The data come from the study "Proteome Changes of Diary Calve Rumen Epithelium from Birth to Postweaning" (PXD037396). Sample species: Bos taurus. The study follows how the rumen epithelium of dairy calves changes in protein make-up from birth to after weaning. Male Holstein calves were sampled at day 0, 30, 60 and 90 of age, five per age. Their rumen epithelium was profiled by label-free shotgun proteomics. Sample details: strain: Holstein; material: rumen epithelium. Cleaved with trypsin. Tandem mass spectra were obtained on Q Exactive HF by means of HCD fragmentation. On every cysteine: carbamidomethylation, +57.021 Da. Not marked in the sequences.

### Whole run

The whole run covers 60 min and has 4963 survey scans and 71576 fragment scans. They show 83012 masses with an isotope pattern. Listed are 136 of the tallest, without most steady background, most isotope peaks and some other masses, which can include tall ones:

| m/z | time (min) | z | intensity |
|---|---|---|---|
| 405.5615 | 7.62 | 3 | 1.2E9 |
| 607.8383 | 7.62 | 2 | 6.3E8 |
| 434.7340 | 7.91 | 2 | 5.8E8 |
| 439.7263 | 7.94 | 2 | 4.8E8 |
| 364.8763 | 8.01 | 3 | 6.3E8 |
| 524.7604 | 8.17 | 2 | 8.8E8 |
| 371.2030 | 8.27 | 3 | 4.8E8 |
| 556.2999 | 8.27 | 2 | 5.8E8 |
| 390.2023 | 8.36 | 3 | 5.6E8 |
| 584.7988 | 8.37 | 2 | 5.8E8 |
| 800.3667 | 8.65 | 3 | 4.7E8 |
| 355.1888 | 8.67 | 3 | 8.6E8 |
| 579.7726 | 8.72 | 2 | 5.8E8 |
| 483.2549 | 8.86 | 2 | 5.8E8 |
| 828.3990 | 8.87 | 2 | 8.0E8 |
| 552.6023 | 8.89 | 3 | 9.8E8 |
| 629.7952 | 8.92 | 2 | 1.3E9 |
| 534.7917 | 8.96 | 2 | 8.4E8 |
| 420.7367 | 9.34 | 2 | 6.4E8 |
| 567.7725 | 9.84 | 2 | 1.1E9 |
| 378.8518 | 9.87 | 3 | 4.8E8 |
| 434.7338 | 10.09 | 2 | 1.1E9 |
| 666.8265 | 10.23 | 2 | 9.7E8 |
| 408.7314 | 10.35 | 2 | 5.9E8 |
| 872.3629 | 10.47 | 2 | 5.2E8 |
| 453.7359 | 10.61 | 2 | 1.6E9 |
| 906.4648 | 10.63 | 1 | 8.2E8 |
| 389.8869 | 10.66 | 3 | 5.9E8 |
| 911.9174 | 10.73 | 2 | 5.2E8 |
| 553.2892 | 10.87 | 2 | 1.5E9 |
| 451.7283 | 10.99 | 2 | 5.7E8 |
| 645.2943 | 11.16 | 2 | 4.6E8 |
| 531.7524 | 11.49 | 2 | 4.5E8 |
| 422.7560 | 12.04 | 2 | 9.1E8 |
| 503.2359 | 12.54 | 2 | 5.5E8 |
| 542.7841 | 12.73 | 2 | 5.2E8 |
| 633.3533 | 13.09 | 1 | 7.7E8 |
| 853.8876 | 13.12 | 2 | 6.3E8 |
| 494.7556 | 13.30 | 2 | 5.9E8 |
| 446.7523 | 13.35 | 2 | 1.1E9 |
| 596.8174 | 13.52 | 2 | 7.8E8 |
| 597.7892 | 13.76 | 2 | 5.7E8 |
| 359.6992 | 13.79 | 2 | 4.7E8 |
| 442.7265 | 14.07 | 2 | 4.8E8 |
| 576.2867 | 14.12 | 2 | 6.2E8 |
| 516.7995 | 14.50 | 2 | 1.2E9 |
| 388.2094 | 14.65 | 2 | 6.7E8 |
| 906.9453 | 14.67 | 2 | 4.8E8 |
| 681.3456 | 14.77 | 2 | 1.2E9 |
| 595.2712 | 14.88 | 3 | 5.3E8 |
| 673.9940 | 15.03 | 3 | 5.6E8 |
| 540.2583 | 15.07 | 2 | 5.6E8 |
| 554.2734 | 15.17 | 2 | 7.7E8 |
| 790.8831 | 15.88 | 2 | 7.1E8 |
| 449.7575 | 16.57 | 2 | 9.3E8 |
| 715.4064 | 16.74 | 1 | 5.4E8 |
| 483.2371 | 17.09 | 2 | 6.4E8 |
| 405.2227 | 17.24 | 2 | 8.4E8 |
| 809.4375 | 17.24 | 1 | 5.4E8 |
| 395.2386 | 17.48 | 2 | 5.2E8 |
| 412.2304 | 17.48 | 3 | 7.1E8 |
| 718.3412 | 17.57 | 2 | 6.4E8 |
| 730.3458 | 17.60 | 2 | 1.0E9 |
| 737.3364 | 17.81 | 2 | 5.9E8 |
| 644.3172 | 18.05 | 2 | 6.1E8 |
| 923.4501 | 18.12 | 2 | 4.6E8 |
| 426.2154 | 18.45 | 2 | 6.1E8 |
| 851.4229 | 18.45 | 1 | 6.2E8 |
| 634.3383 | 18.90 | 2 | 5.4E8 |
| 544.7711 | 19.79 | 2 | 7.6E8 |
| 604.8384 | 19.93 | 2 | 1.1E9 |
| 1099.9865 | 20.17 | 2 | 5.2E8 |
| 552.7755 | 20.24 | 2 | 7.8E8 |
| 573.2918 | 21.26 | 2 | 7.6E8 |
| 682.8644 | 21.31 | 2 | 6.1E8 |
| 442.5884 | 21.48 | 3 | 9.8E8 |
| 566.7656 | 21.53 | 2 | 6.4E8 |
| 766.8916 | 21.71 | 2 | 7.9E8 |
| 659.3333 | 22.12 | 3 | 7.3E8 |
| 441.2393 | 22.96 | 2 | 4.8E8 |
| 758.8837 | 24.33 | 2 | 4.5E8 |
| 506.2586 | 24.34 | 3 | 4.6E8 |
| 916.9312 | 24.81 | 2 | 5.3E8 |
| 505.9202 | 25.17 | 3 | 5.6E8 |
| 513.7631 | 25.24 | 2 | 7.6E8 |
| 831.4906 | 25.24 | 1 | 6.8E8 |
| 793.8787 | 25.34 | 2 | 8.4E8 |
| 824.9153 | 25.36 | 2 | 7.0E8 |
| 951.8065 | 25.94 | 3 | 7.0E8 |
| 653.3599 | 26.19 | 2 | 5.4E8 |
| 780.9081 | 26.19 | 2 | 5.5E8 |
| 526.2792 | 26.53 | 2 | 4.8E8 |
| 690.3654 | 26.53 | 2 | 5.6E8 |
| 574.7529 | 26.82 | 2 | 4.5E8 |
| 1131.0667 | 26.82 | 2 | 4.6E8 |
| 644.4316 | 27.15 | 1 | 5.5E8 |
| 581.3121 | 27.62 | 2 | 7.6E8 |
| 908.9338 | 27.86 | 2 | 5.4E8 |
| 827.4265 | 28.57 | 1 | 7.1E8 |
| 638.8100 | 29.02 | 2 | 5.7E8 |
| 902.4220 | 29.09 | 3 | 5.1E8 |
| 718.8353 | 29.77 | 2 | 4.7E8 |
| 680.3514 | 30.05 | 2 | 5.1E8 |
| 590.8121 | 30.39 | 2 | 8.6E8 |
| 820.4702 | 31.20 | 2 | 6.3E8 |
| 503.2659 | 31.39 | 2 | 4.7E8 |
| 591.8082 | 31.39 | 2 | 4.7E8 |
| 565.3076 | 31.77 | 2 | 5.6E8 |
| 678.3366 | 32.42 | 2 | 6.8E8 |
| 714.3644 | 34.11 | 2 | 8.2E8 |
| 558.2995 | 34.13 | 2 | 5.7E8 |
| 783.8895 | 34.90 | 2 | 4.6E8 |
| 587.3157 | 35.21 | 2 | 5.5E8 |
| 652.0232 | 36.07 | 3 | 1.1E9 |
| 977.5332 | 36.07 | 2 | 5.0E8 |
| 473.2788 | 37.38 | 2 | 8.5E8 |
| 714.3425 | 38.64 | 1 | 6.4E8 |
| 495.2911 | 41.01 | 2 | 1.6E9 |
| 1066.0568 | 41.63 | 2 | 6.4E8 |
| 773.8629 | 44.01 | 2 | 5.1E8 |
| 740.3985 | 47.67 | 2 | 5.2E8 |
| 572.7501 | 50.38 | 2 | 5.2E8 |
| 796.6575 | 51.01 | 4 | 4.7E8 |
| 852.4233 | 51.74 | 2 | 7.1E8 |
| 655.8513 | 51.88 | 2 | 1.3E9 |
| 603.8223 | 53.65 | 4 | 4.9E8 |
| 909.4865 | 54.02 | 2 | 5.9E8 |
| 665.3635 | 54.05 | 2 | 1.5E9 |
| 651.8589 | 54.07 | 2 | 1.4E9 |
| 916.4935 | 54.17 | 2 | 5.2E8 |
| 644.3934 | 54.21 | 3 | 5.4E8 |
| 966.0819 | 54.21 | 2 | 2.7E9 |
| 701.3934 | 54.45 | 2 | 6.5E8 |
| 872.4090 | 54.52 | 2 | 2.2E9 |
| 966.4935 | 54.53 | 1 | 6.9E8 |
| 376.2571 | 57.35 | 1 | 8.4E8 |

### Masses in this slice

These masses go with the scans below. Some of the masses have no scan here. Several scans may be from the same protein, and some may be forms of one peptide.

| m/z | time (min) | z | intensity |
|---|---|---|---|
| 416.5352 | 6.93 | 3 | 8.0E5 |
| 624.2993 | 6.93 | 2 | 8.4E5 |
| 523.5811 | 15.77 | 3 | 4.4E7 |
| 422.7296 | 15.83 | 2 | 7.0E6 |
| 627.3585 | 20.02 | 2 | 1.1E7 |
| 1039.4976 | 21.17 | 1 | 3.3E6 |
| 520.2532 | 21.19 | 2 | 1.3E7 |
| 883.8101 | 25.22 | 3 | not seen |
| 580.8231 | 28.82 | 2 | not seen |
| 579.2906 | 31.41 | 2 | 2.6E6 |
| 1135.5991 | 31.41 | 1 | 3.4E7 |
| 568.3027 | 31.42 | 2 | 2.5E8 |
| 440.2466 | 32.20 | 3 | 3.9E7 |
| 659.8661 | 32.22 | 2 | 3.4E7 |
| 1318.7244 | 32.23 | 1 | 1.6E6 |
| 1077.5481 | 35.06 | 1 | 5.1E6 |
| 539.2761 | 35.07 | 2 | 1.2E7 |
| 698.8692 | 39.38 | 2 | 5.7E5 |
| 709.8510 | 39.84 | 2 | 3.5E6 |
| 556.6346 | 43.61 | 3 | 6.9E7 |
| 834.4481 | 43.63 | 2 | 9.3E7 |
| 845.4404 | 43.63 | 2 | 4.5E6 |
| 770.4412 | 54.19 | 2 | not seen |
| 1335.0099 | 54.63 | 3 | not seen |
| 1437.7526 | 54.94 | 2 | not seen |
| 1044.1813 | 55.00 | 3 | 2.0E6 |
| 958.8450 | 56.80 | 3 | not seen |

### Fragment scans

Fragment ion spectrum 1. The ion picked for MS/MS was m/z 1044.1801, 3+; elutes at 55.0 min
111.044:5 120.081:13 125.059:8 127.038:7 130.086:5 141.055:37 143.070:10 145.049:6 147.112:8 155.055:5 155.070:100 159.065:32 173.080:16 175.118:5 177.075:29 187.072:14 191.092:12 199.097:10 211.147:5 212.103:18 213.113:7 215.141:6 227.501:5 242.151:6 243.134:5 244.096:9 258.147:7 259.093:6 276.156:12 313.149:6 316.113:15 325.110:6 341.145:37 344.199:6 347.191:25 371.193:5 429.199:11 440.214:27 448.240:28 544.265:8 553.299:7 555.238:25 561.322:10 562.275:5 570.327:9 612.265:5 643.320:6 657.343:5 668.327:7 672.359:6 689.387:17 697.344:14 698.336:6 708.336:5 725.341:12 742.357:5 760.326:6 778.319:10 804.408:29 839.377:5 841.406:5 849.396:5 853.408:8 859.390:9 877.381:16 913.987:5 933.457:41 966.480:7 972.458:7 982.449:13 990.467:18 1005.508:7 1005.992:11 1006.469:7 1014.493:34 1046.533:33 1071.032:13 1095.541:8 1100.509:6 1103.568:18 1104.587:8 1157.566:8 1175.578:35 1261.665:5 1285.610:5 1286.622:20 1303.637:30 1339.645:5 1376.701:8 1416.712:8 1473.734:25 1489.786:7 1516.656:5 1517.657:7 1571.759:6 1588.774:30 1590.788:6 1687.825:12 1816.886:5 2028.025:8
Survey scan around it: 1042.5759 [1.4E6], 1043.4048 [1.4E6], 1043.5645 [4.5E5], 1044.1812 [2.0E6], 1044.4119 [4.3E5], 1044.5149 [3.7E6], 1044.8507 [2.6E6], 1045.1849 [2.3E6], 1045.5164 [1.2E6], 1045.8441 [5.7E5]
Interpreted peaks: 130.086 = y1-NH3; 147.112 = y1; 187.072 = b2; 212.103 = int. PN; 215.141 = int. LT; 242.151 = int. LQ; 243.134 = int. EL; 258.147 = y2-H2O; 259.093 = int. EE; 276.156 = y2; 316.113 = b3; 341.145 = int. PNE; 344.199 = int. MVL; 347.191 = y3; 371.193 = int. LQE; 429.199 = b4; 440.214 = int. PNEV; 448.240 = y4; 555.238 = int. PNEVD; 561.322 = y5; 612.265 = int. PNEVDG; 643.320 = y11-H2O^2; 672.359 = y6-NH3; 689.387 = y6; 778.319 = b7; 804.408 = y7; 877.381 = b8; 933.457 = y8; 972.458 = b9-H2O; 990.467 = b9; 1005.992 = y18-NH3^2; 1014.493 = y18^2; 1046.533 = y9; 1071.032 = y19^2; 1103.568 = b10; 1157.566 = y10-H2O; 1175.578 = y10; 1285.610 = y11-H2O; 1286.622 = y11-NH3; 1303.637 = y11; 1416.712 = y12; 1473.734 = y13; 1571.759 = y14-NH3; 1588.774 = y14; 1687.825 = y15; 1816.886 = y16
First choice: GEELSMMVLLPNEVDGLQELEDQLTAEK, very strong
Protein: Serpin domain-containing protein (LOC107131803, A0A3Q1LMW6)

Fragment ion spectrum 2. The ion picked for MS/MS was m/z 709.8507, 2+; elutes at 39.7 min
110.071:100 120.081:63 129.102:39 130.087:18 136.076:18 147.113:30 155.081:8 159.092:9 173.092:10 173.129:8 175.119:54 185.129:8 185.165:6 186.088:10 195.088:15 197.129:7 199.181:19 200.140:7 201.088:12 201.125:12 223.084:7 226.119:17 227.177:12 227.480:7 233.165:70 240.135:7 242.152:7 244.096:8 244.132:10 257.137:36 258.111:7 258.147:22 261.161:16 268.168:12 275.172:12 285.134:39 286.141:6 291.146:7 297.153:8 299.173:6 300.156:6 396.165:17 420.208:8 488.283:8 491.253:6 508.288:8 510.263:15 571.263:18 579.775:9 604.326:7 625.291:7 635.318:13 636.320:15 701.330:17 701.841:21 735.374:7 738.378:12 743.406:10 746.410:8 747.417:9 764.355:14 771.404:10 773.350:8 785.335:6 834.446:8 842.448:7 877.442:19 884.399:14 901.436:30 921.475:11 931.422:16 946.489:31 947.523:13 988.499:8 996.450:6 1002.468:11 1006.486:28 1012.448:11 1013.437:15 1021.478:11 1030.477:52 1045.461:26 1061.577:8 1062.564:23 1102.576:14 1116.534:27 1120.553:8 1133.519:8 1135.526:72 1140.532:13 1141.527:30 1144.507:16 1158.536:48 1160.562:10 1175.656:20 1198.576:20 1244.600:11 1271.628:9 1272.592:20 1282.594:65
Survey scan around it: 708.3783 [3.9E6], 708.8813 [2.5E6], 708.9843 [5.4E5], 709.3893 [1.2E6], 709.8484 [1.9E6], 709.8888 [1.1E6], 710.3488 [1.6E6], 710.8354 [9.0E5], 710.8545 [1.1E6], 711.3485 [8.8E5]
Interpreted peaks: 120.081 = immonium F; 129.102 = y1-H2O; 130.087 = y1-NH3; 136.076 = immonium Y; 147.113 = y1; 233.165 = a2; 258.147 = y2-NH3; 261.161 = b2; 275.172 = y2; 488.283 = y4; 571.263 = y9-NH3^2; 579.775 = y9^2; 625.291 = y5; 636.320 = y10^2; 701.330 = prec-NH3^2; 738.378 = y6; 901.436 = y7; 931.422 = b7; 1030.477 = y8; 1045.461 = b8; 1140.532 = y9-H2O; 1141.527 = y9-NH3; 1158.536 = y9; 1244.600 = a10; 1271.628 = y10; 1272.592 = b10
First choice: FLQEYLDNVQK and a sodium ion in place of a proton (+21.982 Da), position not fixed by the fragments, strong
Protein: Serpin domain-containing protein (LOC107131803, A0A3Q1LMW6)

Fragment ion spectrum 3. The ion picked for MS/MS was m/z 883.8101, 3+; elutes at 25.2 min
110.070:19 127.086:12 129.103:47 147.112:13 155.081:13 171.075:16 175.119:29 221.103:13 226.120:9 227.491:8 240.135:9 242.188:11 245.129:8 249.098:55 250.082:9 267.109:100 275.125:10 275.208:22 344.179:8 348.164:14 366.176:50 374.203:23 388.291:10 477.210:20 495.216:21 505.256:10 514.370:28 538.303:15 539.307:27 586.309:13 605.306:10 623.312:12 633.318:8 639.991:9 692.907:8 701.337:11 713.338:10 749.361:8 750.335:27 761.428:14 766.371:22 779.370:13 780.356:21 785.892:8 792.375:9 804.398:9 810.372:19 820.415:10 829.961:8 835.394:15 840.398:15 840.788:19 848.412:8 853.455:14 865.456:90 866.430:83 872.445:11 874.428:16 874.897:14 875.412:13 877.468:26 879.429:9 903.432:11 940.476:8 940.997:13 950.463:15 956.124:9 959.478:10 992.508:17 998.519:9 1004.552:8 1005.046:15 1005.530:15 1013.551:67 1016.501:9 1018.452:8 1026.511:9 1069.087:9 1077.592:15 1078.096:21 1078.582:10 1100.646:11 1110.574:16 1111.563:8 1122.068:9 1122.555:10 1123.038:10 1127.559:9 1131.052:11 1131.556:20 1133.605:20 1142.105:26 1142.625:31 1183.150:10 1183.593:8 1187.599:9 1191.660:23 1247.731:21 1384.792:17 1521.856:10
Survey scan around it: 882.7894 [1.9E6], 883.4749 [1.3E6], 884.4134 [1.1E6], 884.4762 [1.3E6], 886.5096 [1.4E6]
Interpreted peaks: 110.070 = immonium H; 127.086 = int. PG-CO; 129.103 = y1-H2O; 147.112 = y1; 155.081 = int. PG; 242.188 = int. LK; 249.098 = b2-H2O; 267.109 = b2; 275.125 = int. HH; 275.208 = y2; 344.179 = int. LTE; 348.164 = b3-H2O; 366.176 = b3; 388.291 = y3; 477.210 = b4-H2O; 495.216 = b4; 605.306 = b5-H2O; 623.312 = b5; 692.907 = y11^2; 701.337 = b12^2; 761.428 = y12^2; 766.371 = b13-NH3^2; 829.961 = y13^2; 877.468 = prec-H2O^3; 950.463 = b16-H2O^2; 959.478 = b16^2; 1004.552 = y17-H2O^2; 1005.046 = y17-NH3^2; 1013.551 = y17^2; 1069.087 = y18-NH3^2; 1077.592 = y18^2; 1078.096 = y18^2 iso1; 1100.646 = y9; 1122.068 = b19-H2O^2; 1122.555 = b19-NH3^2; 1127.559 = b10; 1131.052 = b19^2; 1131.556 = b19^2 iso1; 1133.605 = y19-NH3^2; 1142.105 = y19^2; 1183.150 = y20-NH3^2; 1187.599 = b20^2; 1191.660 = y20^2; 1247.731 = y10; 1384.792 = y11; 1521.856 = y12
First choice: EHVEKPGNVHHHFQQLLTELKK picked at isotope +1, very strong
Protein: Serpin domain-containing protein (LOC107131803, A0A3Q1LMW6)

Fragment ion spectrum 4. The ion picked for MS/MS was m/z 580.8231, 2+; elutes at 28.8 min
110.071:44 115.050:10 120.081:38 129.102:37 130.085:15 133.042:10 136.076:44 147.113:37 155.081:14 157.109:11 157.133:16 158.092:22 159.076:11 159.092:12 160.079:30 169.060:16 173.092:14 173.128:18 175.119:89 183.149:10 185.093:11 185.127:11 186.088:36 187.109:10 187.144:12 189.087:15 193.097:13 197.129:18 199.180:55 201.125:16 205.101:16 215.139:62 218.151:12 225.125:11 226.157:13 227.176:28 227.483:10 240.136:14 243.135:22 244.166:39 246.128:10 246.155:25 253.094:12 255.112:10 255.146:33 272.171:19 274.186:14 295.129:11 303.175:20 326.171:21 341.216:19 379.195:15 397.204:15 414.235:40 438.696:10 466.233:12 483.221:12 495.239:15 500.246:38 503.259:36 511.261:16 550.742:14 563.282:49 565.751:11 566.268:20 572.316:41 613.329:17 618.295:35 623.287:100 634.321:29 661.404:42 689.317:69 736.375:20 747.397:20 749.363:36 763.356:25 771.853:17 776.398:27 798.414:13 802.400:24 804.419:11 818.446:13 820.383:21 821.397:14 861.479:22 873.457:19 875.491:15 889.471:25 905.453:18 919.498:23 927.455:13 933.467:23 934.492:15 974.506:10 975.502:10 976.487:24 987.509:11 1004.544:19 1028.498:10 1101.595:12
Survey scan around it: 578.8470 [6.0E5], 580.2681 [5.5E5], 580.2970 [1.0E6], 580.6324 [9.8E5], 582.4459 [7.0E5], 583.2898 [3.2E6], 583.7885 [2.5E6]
Interpreted peaks: 136.076 = immonium Y; 157.109 = y1-H2O; 158.092 = y1-NH3; 175.119 = y1; 255.146 = y2-NH3; 272.171 = y2; 483.221 = b4-NH3; 500.246 = b4; 572.316 = prec-NH3^2; 613.329 = b5; 661.404 = y5; 776.398 = b6; 861.479 = a7; 875.491 = y7; 889.471 = b7; 987.509 = y8-NH3; 1004.544 = y8
First choice: REVDLYLPR, very strong
Protein: Serpin domain-containing protein (LOC107131803, A0A3Q1LMW6)

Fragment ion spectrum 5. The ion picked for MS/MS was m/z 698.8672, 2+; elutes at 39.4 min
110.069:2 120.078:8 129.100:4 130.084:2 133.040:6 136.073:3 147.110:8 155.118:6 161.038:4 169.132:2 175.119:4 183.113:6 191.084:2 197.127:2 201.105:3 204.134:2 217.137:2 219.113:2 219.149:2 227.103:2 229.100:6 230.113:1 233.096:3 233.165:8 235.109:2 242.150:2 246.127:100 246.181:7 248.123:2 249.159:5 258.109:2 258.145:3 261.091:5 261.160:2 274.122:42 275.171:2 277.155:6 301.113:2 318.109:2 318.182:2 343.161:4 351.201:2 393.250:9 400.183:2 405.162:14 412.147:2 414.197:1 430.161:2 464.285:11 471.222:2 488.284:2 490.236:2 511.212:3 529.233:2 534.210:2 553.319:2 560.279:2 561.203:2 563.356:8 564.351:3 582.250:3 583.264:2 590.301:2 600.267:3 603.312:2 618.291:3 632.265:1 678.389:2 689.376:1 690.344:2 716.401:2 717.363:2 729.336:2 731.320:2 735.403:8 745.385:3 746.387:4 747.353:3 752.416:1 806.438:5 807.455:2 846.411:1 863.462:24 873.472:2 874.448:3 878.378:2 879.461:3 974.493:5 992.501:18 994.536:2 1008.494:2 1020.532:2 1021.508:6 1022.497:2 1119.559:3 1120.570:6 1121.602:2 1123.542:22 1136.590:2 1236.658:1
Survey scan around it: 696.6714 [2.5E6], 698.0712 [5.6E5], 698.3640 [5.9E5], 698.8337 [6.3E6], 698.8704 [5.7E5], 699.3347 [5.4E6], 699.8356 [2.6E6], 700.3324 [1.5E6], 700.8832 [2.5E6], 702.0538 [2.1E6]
Compared with scan 2, this peptide measures about 21.97 Da lighter. The peaks in common include scan 2's b2, y1, y2 and y4. Moved by the same mass: scan 2's y5 to 603.312, y6 to 716.401, y7 to 879.461, y8 to 1008.494.
Interpreted peaks: 120.078 = immonium F; 130.084 = y1-NH3; 136.073 = immonium Y; 147.110 = y1; 233.165 = a2; 258.145 = y2-NH3; 261.160 = b2; 275.171 = y2; 488.284 = y4; 560.279 = y9-NH3^2; 603.312 = y5; 690.344 = prec-NH3^2; 716.401 = y6; 879.461 = y7; 1008.494 = y8
First choice: FLQEYLDNVQK, strong
Protein: Serpin domain-containing protein (LOC107131803, A0A3Q1LMW6)
Probably mixed in: CLMEGAGDVAFVK, 2+, precursor 698.83. Ions: 246.181 = y2; 274.122 = b2; 393.250 = y3; 405.162 = b3; 464.285 = y4; 534.210 = b4; 563.356 = y5; 678.389 = y6; 735.403 = y7; 806.438 = y8; 863.462 = y9; 992.501 = y10; 1123.542 = y11

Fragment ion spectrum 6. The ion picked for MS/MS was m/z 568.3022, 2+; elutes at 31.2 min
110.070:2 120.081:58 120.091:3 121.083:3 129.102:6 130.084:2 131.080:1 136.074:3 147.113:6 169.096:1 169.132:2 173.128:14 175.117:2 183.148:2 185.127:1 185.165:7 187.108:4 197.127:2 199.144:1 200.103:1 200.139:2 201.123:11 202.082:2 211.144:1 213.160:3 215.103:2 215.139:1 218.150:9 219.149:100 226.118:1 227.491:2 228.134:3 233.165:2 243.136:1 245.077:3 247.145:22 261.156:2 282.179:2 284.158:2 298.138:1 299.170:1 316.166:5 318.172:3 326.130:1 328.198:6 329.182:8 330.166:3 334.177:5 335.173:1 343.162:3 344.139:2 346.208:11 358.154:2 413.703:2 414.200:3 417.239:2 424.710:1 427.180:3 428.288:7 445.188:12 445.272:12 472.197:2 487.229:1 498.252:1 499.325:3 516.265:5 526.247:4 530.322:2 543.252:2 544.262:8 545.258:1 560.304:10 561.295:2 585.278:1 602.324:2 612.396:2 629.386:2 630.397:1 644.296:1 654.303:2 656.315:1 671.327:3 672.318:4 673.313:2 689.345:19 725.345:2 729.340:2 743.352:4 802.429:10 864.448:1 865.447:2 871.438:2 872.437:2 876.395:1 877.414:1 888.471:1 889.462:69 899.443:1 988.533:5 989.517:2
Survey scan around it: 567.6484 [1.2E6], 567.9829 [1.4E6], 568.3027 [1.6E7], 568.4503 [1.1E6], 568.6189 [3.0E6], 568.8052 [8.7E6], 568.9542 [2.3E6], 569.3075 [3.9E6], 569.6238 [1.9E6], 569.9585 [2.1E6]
Interpreted peaks: 120.081 = immonium F; 121.083 = immonium F iso1; 129.102 = y1-H2O; 130.084 = y1-NH3; 147.113 = y1; 169.096 = int. VS-H2O; 187.108 = int. VS; 200.103 = int. QA; 200.139 = y2-H2O; 201.123 = y2-NH3; 215.103 = int. DV; 215.139 = int. LE-CO; 218.150 = y2; 219.149 = a2; 228.134 = int. VQ; 243.136 = int. LE; 245.077 = int. ED; 247.145 = b2; 299.170 = int. VQA; 316.166 = b3-H2O; 328.198 = y3-H2O; 329.182 = y3-NH3; 330.166 = int. SLE; 334.177 = b3; 343.162 = int. DVQ; 346.208 = y3; 414.200 = int. DVQA; 445.272 = y4; 560.304 = y5; 672.318 = y6-NH3; 673.313 = b6-H2O; 689.345 = y6; 802.429 = y7; 872.437 = y8-NH3; 889.462 = y8; 988.533 = y9
First choice: FVSLEDVQAK, very strong
Protein: Serpin domain-containing protein (LOC107131803, A0A3Q1LMW6)

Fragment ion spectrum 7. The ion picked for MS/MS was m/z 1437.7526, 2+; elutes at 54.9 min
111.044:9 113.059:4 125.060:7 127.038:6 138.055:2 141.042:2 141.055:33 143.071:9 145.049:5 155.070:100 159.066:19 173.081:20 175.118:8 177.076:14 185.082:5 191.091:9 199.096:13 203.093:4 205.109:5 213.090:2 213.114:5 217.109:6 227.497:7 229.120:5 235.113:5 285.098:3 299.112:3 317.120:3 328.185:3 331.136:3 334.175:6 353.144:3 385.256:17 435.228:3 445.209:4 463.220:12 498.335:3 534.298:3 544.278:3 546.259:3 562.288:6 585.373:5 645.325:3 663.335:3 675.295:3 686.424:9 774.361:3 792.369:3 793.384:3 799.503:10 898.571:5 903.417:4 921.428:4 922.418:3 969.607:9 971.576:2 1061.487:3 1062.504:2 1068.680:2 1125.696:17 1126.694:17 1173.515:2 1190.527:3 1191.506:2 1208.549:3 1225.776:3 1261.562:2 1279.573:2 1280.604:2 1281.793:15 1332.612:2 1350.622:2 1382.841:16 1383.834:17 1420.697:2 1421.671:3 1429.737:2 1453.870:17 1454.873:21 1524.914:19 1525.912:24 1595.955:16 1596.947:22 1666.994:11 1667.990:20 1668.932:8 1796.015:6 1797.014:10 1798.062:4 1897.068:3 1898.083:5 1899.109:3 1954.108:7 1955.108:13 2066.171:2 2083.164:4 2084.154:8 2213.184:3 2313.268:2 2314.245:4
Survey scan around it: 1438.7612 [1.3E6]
Interpreted peaks: 175.118 = y1; 328.185 = int. VEV; 334.175 = b3; 385.256 = y3; 435.228 = a4; 445.209 = b4-H2O; 463.220 = b4; 498.335 = y4; 544.278 = b5-H2O; 562.288 = b5; 585.373 = y5; 645.325 = b6-H2O; 663.335 = b6; 686.424 = y6; 774.361 = b7-H2O; 792.369 = b7; 799.503 = y7; 898.571 = y8; 903.417 = b8-H2O; 921.428 = b8; 969.607 = y9; 1061.487 = b10-H2O; 1068.680 = y10; 1125.696 = y11; 1126.694 = y11 iso1; 1190.527 = b11-H2O; 1208.549 = b11; 1261.562 = b12-H2O; 1279.573 = b12; 1281.793 = y13; 1332.612 = b13-H2O; 1350.622 = b13; 1382.841 = y14; 1383.834 = y14 iso1; 1421.671 = b14; 1453.870 = y15; 1454.873 = y15 iso1; 1524.914 = y16; 1525.912 = y16 iso1; 1595.955 = y17; 1596.947 = y17 iso1; 1666.994 = y18; 1667.990 = y18 iso1; 1796.015 = y19; 1797.014 = y19 iso1; 1897.068 = y20; 1898.083 = y20 iso1; 1954.108 = y21; 1955.108 = y21 iso1; 2083.164 = y22; 2084.154 = y22 iso1; 2313.268 = y24
First choice: SFVEVTEEGTEAAAATGVGVAVITSLPIR, weak; else SFVEVTEEGTEAAAATGVGVAVLTSLPIR, weak
Leucine and isoleucine cannot be told apart here.
Protein: Serpin domain-containing protein (LOC107131803, A0A3Q1LMW6)

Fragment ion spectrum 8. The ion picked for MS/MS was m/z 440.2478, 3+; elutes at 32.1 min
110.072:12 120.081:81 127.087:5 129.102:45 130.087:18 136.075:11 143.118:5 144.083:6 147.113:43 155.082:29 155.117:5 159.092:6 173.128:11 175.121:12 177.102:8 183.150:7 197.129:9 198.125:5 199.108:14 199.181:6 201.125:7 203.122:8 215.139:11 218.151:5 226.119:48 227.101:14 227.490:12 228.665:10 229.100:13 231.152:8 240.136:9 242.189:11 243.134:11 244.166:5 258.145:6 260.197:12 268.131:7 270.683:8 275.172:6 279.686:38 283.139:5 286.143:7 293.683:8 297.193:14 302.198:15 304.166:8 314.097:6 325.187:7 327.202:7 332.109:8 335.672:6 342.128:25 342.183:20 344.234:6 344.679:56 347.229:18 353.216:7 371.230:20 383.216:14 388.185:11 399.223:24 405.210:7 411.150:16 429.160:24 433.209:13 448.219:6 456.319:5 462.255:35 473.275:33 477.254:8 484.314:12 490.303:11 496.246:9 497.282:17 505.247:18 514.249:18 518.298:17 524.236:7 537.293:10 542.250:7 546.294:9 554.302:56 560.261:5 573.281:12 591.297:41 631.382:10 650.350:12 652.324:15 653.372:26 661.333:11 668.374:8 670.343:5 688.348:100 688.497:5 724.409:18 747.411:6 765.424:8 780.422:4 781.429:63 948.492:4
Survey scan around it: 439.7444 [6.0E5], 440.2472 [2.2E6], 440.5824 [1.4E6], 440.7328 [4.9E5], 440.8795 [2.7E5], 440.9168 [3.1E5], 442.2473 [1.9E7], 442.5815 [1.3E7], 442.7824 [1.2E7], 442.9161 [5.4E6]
Interpreted peaks: 120.081 = immonium F; 129.102 = y1-H2O; 130.087 = y1-NH3; 147.113 = y1; 242.189 = b2; 260.197 = y2; 314.097 = int. EDS-H2O; 332.109 = int. EDS; 335.672 = y6-H2O^2; 342.128 = int. PED; 344.679 = y6^2; 347.229 = y3; 353.216 = b3-H2O; 371.230 = b3; 429.160 = int. PEDS; 456.319 = a4; 462.255 = y4; 484.314 = b4; 518.298 = int. KELF; 542.250 = int. PEDSL; 591.297 = y5; 631.382 = b5; 670.343 = y6-H2O; 688.348 = y6
First choice: IKELFPEDSLK, very strong
Protein: Serpin domain-containing protein (LOC107131803, A0A3Q1LMW6)

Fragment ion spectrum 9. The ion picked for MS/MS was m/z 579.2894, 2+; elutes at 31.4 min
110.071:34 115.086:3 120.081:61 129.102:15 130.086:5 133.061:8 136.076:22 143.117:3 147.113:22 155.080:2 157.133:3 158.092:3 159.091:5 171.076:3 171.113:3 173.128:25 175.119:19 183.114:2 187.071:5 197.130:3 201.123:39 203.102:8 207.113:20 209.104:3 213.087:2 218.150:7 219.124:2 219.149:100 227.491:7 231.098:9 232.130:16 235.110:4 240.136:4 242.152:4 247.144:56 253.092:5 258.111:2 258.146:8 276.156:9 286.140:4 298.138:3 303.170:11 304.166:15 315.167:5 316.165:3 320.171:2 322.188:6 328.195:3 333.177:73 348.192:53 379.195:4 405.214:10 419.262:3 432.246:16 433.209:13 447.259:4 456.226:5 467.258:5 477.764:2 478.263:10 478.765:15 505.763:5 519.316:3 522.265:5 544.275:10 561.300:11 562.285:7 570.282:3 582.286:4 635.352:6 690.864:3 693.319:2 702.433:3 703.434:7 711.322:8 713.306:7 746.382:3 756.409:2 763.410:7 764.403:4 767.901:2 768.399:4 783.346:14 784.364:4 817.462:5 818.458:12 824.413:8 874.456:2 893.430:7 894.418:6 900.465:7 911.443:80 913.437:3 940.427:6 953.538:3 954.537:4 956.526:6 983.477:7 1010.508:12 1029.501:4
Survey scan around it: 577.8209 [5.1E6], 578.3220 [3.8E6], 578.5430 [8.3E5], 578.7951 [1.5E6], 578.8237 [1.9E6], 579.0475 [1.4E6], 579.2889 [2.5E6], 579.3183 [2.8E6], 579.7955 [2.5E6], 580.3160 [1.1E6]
Compared with scan 6, this peptide measures about 21.97 Da heavier. Recurring here: scan 6's b2, y1 and y2. Shifted by that mass: scan 6's y5 to 582.286, y6 to 711.322, y7 to 824.413, y8 to 911.443, y9 to 1010.508.
Interpreted peaks: 120.081 = immonium F; 129.102 = y1-H2O; 130.086 = y1-NH3; 147.113 = y1; 201.123 = y2-NH3; 218.150 = y2; 219.149 = a2; 247.144 = b2; 316.165 = b3-H2O; 328.195 = y3-H2O; 419.262 = a4; 447.259 = b4; 456.226 = y8^2; 505.763 = y9^2; 570.282 = prec-H2O^2; 582.286 = y5; 693.319 = y6-H2O; 711.322 = y6; 713.306 = b6; 824.413 = y7; 893.430 = y8-H2O; 894.418 = y8-NH3; 911.443 = y8; 940.427 = b8; 1010.508 = y9
First choice: FVSLEDVQAK with a sodium ion in place of a proton (+21.982 Da) (unlocalised), strong
Protein: Serpin domain-containing protein (LOC107131803, A0A3Q1LMW6)

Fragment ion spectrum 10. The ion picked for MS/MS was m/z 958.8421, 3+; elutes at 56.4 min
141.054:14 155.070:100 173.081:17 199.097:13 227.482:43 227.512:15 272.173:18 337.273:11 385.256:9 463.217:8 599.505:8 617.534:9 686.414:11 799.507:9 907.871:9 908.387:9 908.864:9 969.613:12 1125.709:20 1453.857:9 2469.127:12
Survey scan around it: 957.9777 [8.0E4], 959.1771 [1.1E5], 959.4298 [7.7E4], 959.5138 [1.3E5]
Interpreted peaks: 385.256 = y3; 463.217 = b4; 686.414 = y6; 799.507 = y7; 969.613 = y9; 1125.709 = y11; 1453.857 = y15
First choice: SFVEVTEEGTEAAAATGVGVAVITSLPIR, weak; else SFVEVTEEGTEAAAATGVGVAVLTSLPIR, weak
Leucine and isoleucine cannot be told apart here.
Protein: Serpin domain-containing protein (LOC107131803, A0A3Q1LMW6)

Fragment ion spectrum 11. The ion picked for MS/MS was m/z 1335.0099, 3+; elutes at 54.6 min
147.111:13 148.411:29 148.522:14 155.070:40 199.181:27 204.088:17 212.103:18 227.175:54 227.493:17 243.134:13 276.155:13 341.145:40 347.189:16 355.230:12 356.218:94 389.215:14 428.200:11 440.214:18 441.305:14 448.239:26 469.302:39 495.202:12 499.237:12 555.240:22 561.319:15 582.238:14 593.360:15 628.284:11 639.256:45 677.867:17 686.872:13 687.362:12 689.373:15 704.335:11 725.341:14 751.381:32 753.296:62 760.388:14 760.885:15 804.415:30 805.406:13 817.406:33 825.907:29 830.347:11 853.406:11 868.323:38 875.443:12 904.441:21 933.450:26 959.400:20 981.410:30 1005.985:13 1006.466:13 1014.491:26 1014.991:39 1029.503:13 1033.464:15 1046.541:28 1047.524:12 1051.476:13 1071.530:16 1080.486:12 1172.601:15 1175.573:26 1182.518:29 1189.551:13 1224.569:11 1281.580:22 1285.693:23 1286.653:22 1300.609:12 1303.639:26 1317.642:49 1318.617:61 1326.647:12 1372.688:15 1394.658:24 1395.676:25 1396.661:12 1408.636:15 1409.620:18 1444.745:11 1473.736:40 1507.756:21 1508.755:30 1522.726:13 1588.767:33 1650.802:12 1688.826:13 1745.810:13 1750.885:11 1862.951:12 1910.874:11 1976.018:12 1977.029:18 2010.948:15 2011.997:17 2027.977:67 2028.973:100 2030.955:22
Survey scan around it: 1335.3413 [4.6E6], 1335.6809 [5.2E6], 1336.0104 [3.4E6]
Compared with scan 1, the neutral mass is about 872.49 Da heavier. Shared peaks include scan 1's y7, y8, y9, y10, y11, y13, y14 and y18^2. Shifted by that mass: that scan's b7 to 1650.802 (b14 here), b9 to 1862.951 (b16 here), b10 to 1976.018 (b17 here).
Interpreted peaks: 147.111 = y1; 199.181 = a2; 227.175 = b2; 276.155 = y2; 341.145 = int. PNE; 347.189 = y3; 356.218 = b3; 389.215 = int. PYK; 440.214 = int. PNEV; 441.305 = a4; 448.239 = y4; 469.302 = b4; 555.240 = int. PNEVD; 561.319 = y5; 677.867 = b12-H2O^2; 686.872 = b12^2; 689.373 = y6; 751.381 = b13-H2O^2; 760.388 = b13^2; 760.885 = b13^2 iso1; 804.415 = y7; 817.406 = b14-NH3^2; 825.907 = b14^2; 875.443 = b15^2; 933.450 = y8; 1005.985 = y18-NH3^2; 1014.491 = y18^2; 1014.991 = y18^2 iso1; 1029.503 = y9-NH3; 1046.541 = y9; 1172.601 = b10; 1175.573 = y10; 1285.693 = b11; 1303.639 = y11; 1473.736 = y13; 1588.767 = y14; 1650.802 = b14; 1862.951 = b16; 1976.018 = b17; 1977.029 = b17 iso1; 2010.948 = y18-NH3; 2027.977 = y18; 2028.973 = y18 iso1
First choice: ILEIPYKGEELSM(ox)MVLLPNEVDGLQELEDQLTAEK, strong; else ILEIPYKGEELSMM(ox)VLLPNEVDGLQELEDQLTAEK, very weak
Positional isomers that this scan does not fully resolve.
Protein: Serpin domain-containing protein (LOC107131803, A0A3Q1LMW6)

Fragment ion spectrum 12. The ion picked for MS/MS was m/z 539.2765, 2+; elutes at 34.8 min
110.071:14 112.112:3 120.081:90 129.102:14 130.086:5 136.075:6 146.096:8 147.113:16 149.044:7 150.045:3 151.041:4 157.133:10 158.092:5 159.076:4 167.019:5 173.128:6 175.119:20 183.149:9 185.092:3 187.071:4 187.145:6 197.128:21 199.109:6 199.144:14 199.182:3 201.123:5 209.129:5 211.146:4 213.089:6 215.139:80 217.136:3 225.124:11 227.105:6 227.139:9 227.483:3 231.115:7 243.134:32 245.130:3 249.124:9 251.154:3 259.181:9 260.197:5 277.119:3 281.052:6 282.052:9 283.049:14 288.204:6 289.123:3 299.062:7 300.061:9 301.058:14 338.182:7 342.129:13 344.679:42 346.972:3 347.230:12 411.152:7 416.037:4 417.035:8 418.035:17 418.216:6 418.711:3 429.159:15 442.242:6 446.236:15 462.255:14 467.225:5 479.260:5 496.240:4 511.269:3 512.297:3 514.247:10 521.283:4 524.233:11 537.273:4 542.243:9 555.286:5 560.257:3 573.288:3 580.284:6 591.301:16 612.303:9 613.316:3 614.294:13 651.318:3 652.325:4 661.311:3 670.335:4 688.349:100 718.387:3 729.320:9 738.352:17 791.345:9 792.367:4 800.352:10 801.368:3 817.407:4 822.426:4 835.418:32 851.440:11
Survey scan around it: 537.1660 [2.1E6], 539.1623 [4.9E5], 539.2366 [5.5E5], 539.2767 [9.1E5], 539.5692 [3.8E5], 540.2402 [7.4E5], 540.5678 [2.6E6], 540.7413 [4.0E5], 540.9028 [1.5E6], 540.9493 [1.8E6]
Relative to scan 8, the neutral mass is about 241.18 Da lighter. Shared peaks include scan 8's y1, y2, y3, y4, y5, y6 and y6^2. Shifted by that mass: that scan's b4 to 243.134 (b2 here).
Interpreted peaks: 120.081 = immonium F; 129.102 = y1-H2O; 130.086 = y1-NH3; 147.113 = y1; 173.128 = int. SL-CO; 199.109 = int. PE-CO; 201.123 = int. SL; 215.139 = a2; 225.124 = b2-H2O; 227.105 = int. PE; 243.134 = b2; 245.130 = int. FP; 260.197 = y2; 342.129 = int. PED; 344.679 = y6^2; 347.230 = y3; 418.216 = y7^2; 429.159 = int. PEDS; 462.255 = y4; 542.243 = int. PEDSL; 573.288 = y5-H2O; 591.301 = y5; 670.335 = y6-H2O; 688.349 = y6; 800.352 = b7-H2O; 817.407 = y7-H2O; 835.418 = y7
First choice: ELFPEDSLK, very strong
Protein: Serpin domain-containing protein (LOC107131803, A0A3Q1LMW6)

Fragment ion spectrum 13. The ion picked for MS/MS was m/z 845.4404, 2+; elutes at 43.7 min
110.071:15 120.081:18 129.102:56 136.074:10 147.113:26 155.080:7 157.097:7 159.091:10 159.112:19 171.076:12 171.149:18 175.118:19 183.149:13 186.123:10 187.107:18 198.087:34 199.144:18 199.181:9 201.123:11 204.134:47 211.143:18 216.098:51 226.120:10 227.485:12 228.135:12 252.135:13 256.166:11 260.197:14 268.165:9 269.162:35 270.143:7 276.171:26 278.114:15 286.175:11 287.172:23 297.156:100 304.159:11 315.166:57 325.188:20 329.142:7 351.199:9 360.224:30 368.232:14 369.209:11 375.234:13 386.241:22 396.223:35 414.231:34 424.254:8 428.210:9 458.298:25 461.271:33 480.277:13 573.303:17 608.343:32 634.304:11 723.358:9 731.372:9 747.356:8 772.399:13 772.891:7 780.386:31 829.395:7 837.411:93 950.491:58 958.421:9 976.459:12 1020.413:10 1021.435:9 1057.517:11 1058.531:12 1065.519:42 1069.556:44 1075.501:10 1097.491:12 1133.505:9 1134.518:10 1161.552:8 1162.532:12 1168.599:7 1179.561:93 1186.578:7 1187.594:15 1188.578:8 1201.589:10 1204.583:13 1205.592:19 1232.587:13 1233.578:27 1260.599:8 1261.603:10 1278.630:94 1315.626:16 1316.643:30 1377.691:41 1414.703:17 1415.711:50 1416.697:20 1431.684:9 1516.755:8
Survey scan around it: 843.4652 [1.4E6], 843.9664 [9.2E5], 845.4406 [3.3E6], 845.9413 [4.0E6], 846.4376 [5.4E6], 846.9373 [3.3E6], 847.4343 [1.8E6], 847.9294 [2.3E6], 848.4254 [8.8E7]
Interpreted peaks: 120.081 = immonium F; 129.102 = y1-H2O; 136.074 = immonium Y; 147.113 = y1; 260.197 = y2; 276.171 = b2; 375.234 = b3; 458.298 = y4; 772.399 = b13^2; 1020.413 = b8; 1133.505 = b9; 1134.518 = b9 iso1; 1168.599 = y10-H2O; 1186.578 = y10; 1204.583 = a10; 1232.587 = b10; 1315.626 = y11; 1414.703 = y12
First choice: FKVEESYDLVPTLK and a sodium ion in place of a proton (+21.982 Da), position not fixed by the fragments, weak
Protein: Serpin domain-containing protein (LOC107131803, A0A3Q1LMW6), if the peptide is right

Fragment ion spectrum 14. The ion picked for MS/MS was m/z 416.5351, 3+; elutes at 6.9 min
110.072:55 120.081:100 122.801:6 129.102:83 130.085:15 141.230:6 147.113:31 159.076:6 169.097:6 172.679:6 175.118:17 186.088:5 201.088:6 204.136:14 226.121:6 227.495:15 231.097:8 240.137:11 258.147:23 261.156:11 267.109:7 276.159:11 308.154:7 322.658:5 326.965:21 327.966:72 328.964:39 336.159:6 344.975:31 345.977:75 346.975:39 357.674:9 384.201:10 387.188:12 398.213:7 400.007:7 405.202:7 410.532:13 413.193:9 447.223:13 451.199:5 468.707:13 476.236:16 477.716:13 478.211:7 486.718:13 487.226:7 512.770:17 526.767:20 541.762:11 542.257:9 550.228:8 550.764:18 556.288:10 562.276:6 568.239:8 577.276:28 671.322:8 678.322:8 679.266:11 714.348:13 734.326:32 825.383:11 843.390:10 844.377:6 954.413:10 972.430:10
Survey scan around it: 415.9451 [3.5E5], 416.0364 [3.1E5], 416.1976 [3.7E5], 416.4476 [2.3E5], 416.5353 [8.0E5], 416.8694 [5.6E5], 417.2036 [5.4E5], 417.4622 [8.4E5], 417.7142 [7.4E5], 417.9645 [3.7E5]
Interpreted peaks: 110.072 = immonium H; 120.081 = immonium F; 129.102 = y1-H2O; 130.085 = y1-NH3; 147.113 = y1; 201.088 = int. AE; 258.147 = y2-H2O; 267.109 = int. EH; 276.159 = y2; 336.159 = b5^2; 357.674 = y6^2; 387.188 = y3-H2O; 405.202 = y3; 410.532 = prec-H2O^3; 413.193 = b7-H2O^2; 476.236 = y4; 477.716 = b8-H2O^2; 478.211 = b8-NH3^2; 486.718 = b8^2; 541.762 = y9-H2O^2; 542.257 = y9-NH3^2; 550.764 = y9^2; 577.276 = y5; 671.322 = b5; 714.348 = y6; 825.383 = b7-H2O; 843.390 = b7; 954.413 = b8-H2O; 972.430 = b8
First choice: FKEEHTAEEK, very strong
Protein: Serpin domain-containing protein (LOC107131803, A0A3Q1LMW6)

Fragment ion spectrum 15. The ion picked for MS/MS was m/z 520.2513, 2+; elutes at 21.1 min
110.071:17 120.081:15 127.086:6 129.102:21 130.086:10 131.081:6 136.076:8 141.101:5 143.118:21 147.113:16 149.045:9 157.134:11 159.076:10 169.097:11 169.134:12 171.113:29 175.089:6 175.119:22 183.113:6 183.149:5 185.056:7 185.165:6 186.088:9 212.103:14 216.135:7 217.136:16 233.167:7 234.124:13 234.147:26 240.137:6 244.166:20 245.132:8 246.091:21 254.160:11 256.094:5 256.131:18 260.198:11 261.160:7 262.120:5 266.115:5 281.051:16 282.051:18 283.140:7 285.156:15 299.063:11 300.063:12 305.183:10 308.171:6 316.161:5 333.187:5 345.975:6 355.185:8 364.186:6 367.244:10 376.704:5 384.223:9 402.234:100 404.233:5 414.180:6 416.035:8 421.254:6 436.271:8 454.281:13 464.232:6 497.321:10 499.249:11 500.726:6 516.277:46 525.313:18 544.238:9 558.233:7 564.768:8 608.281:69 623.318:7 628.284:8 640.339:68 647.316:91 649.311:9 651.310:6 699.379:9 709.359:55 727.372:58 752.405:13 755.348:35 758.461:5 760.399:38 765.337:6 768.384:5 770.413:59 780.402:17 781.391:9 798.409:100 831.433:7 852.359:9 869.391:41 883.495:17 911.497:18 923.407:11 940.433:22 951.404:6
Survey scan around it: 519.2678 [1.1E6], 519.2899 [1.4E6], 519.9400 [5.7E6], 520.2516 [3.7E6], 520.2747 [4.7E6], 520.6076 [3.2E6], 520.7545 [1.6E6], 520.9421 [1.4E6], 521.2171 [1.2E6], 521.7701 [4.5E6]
Interpreted peaks: 120.081 = immonium F; 143.118 = a2; 171.113 = b2; 175.119 = y1; 285.156 = b3; 316.161 = y3-NH3; 333.187 = y3; 464.232 = y4; 608.281 = y6; 755.348 = y7; 852.359 = y8-NH3; 869.391 = y8; 923.407 = y9-NH3; 940.433 = y9
First choice: VANFSGMTGR, very strong
Protein: Serpin domain-containing protein (LOC107131803, A0A3Q1LMW6)
Probably mixed in: RPISADSAIMNPASK, 3+, precursor 519.94. Ions: 147.113 = y1; 254.160 = b2; 305.183 = y3; 367.244 = b3; 402.234 = y4; 516.277 = y5; 525.313 = b5; 640.339 = b6; 647.316 = y6; 727.372 = b7; 760.399 = y7; 798.409 = b8; 831.433 = y8; 911.497 = b9

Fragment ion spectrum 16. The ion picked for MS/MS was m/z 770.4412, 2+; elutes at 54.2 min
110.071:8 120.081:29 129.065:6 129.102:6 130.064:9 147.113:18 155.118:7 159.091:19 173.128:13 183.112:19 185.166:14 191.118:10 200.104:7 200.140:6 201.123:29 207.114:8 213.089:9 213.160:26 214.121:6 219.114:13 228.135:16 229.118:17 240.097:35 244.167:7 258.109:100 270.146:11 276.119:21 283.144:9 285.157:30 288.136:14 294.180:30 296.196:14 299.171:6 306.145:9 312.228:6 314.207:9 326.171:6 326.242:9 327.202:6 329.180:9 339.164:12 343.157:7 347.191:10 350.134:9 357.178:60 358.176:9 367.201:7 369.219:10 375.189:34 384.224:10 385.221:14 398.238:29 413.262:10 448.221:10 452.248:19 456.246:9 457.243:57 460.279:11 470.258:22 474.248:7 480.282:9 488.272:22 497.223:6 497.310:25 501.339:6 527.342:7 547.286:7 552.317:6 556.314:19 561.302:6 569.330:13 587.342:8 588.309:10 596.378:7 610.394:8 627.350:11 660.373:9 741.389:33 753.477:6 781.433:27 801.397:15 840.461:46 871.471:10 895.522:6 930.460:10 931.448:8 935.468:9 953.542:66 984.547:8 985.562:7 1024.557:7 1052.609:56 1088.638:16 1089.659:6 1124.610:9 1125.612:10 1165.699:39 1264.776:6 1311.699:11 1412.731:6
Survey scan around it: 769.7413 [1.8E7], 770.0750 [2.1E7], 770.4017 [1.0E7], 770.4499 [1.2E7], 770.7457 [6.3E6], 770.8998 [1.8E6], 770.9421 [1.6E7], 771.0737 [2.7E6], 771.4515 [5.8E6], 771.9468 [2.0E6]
Interpreted peaks: 120.081 = immonium F; 129.102 = y1-H2O; 147.113 = y1; 173.128 = int. TV-CO; 183.112 = int. TV-H2O; 185.166 = int. VL-CO; 201.123 = int. TV; 213.160 = int. VL; 214.121 = int. VN; 258.109 = b3-H2O; 276.119 = b3; 285.157 = int. VNA; 294.180 = y2; 296.196 = int. TVL-H2O; 312.228 = int. VLV; 314.207 = int. TVL; 326.242 = int. LVL; 327.202 = int. LVN; 347.191 = a4; 357.178 = b4-H2O; 375.189 = b4; 384.224 = int. VNAV; 398.238 = int. LVNA; 448.221 = int. NAVY; 457.243 = y3; 460.279 = a5; 470.258 = b5-H2O; 488.272 = b5; 556.314 = y4; 569.330 = b6-H2O; 587.342 = b6; 627.350 = y5; 741.389 = y6; 840.461 = y7; 895.522 = b9-H2O; 953.542 = y8; 1052.609 = y9; 1165.699 = y10; 1264.776 = y11
First choice: SSTVLVLVNAVYFK, very strong
Protein: Serpin domain-containing protein (LOC107131803, A0A3Q1LMW6)
Probably mixed in: LDLNLGAQATWTELPWLHTK, 3+, precursor 769.74. Ions: 229.118 = b2; 385.221 = y3; 456.246 = b4; 781.433 = y6; 1124.610 = y9

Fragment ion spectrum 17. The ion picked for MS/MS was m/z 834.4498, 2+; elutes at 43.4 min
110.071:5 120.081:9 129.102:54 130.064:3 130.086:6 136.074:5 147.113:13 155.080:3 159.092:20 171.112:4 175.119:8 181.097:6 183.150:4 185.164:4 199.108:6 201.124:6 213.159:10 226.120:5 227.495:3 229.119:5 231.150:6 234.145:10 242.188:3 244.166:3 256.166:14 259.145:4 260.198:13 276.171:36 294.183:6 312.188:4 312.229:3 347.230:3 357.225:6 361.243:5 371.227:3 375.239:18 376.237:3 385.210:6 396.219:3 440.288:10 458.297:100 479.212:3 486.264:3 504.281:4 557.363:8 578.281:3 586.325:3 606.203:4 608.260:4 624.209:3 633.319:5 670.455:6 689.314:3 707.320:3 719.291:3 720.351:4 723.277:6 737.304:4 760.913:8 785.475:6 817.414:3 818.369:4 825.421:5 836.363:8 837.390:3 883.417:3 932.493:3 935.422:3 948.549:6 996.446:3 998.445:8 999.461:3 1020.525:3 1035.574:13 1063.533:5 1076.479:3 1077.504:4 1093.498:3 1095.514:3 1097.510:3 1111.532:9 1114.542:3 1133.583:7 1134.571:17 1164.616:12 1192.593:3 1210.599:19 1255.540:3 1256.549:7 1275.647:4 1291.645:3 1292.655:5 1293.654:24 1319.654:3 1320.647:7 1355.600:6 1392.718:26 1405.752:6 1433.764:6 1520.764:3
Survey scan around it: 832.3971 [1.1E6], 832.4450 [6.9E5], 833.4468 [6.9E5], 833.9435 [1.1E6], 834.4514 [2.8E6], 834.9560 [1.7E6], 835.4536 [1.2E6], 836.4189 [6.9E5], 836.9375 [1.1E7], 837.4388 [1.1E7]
Interpreted peaks: 120.081 = immonium F; 129.102 = y1-H2O; 130.086 = y1-NH3; 136.074 = immonium Y; 147.113 = y1; 171.112 = int. PT-CO; 181.097 = int. PT-H2O; 185.164 = int. LV-CO; 199.108 = int. PT; 201.124 = int. VE-CO; 213.159 = int. LV; 229.119 = int. VE; 242.188 = y2-H2O; 259.145 = b2-NH3; 260.198 = y2; 276.171 = b2; 357.225 = b3-H2O; 361.243 = y3; 375.239 = b3; 440.288 = y4-H2O; 458.297 = y4; 479.212 = int. SYDL; 486.264 = b4-H2O; 504.281 = b4; 557.363 = y5; 633.319 = b5; 670.455 = y6; 720.351 = b6; 760.913 = y13^2; 785.475 = y7; 883.417 = b7; 948.549 = y8; 998.445 = b8; 1035.574 = y9; 1111.532 = b9; 1164.616 = y10; 1192.593 = b10-H2O; 1210.599 = b10; 1275.647 = y11-H2O; 1293.654 = y11; 1392.718 = y12
First choice: FKVEESYDLVPTLK, very strong
Protein: Serpin domain-containing protein (LOC107131803, A0A3Q1LMW6)

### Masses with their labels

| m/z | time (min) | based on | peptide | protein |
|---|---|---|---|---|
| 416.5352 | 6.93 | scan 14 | FKEEHTAEEK | Serpin domain-containing protein (A0A3Q1LMW6) |
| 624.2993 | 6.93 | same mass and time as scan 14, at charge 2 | FKEEHTAEEK | Serpin domain-containing protein (A0A3Q1LMW6) |
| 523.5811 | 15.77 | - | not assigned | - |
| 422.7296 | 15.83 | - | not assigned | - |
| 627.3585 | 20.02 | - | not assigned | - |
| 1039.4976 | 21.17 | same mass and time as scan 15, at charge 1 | VANFSGMTGR | Serpin domain-containing protein (A0A3Q1LMW6) |
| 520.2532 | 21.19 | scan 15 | VANFSGMTGR | Serpin domain-containing protein (A0A3Q1LMW6) |
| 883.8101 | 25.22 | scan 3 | EHVEKPGNVHHHFQQLLTELKK picked at isotope +1 | Serpin domain-containing protein (A0A3Q1LMW6) |
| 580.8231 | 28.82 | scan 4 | REVDLYLPR | Serpin domain-containing protein (A0A3Q1LMW6) |
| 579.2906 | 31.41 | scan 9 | FVSLEDVQAK with a sodium ion in place of a proton (+21.982 Da); the site is not settled | Serpin domain-containing protein (A0A3Q1LMW6) |
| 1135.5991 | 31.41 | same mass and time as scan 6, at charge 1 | FVSLEDVQAK | Serpin domain-containing protein (A0A3Q1LMW6) |
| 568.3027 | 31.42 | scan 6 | FVSLEDVQAK | Serpin domain-containing protein (A0A3Q1LMW6) |
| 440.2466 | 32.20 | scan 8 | IKELFPEDSLK | Serpin domain-containing protein (A0A3Q1LMW6) |
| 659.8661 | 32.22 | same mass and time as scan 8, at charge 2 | IKELFPEDSLK | Serpin domain-containing protein (A0A3Q1LMW6) |
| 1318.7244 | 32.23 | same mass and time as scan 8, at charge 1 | IKELFPEDSLK | Serpin domain-containing protein (A0A3Q1LMW6) |
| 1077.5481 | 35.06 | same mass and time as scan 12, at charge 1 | ELFPEDSLK | Serpin domain-containing protein (A0A3Q1LMW6) |
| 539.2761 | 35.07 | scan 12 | ELFPEDSLK | Serpin domain-containing protein (A0A3Q1LMW6) |
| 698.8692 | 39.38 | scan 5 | FLQEYLDNVQK | Serpin domain-containing protein (A0A3Q1LMW6) |
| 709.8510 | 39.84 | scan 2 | FLQEYLDNVQK plus a sodium ion in place of a proton (+21.982 Da), site not determined | Serpin domain-containing protein (A0A3Q1LMW6) |
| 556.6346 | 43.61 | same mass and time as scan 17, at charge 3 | FKVEESYDLVPTLK | Serpin domain-containing protein (A0A3Q1LMW6) |
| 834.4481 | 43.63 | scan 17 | FKVEESYDLVPTLK | Serpin domain-containing protein (A0A3Q1LMW6) |
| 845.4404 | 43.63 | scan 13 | FKVEESYDLVPTLK plus a sodium ion in place of a proton (+21.982 Da), site not determined (only a guess) | Serpin domain-containing protein (A0A3Q1LMW6), if the peptide is right |
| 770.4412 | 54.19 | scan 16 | SSTVLVLVNAVYFK | Serpin domain-containing protein (A0A3Q1LMW6) |
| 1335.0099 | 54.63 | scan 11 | ILEIPYKGEELSM(ox)MVLLPNEVDGLQELEDQLTAEK (site uncertain) | Serpin domain-containing protein (A0A3Q1LMW6) |
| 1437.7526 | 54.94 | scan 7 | SFVEVTEEGTEAAAATGVGVAVITSLPIR (I or L uncertain) | Serpin domain-containing protein (A0A3Q1LMW6) |
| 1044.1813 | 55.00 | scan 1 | GEELSMMVLLPNEVDGLQELEDQLTAEK | Serpin domain-containing protein (A0A3Q1LMW6) |
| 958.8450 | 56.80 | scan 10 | SFVEVTEEGTEAAAATGVGVAVITSLPIR (I or L uncertain) | Serpin domain-containing protein (A0A3Q1LMW6) |

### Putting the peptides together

- Scans 1, 2, 3, 4, 5, 6, 7, 8, 9, 10, 11, 12, 14, 15, 16 and 17: 13 peptides of Serpin domain-containing protein (LOC107131803, A0A3Q1LMW6). These scans cover residues 73-94, 115-125, 159-183, 190-199, 221-265, 278-300, 312-321 and 333-361 of its 391 residues. Scan 13 may belong here too.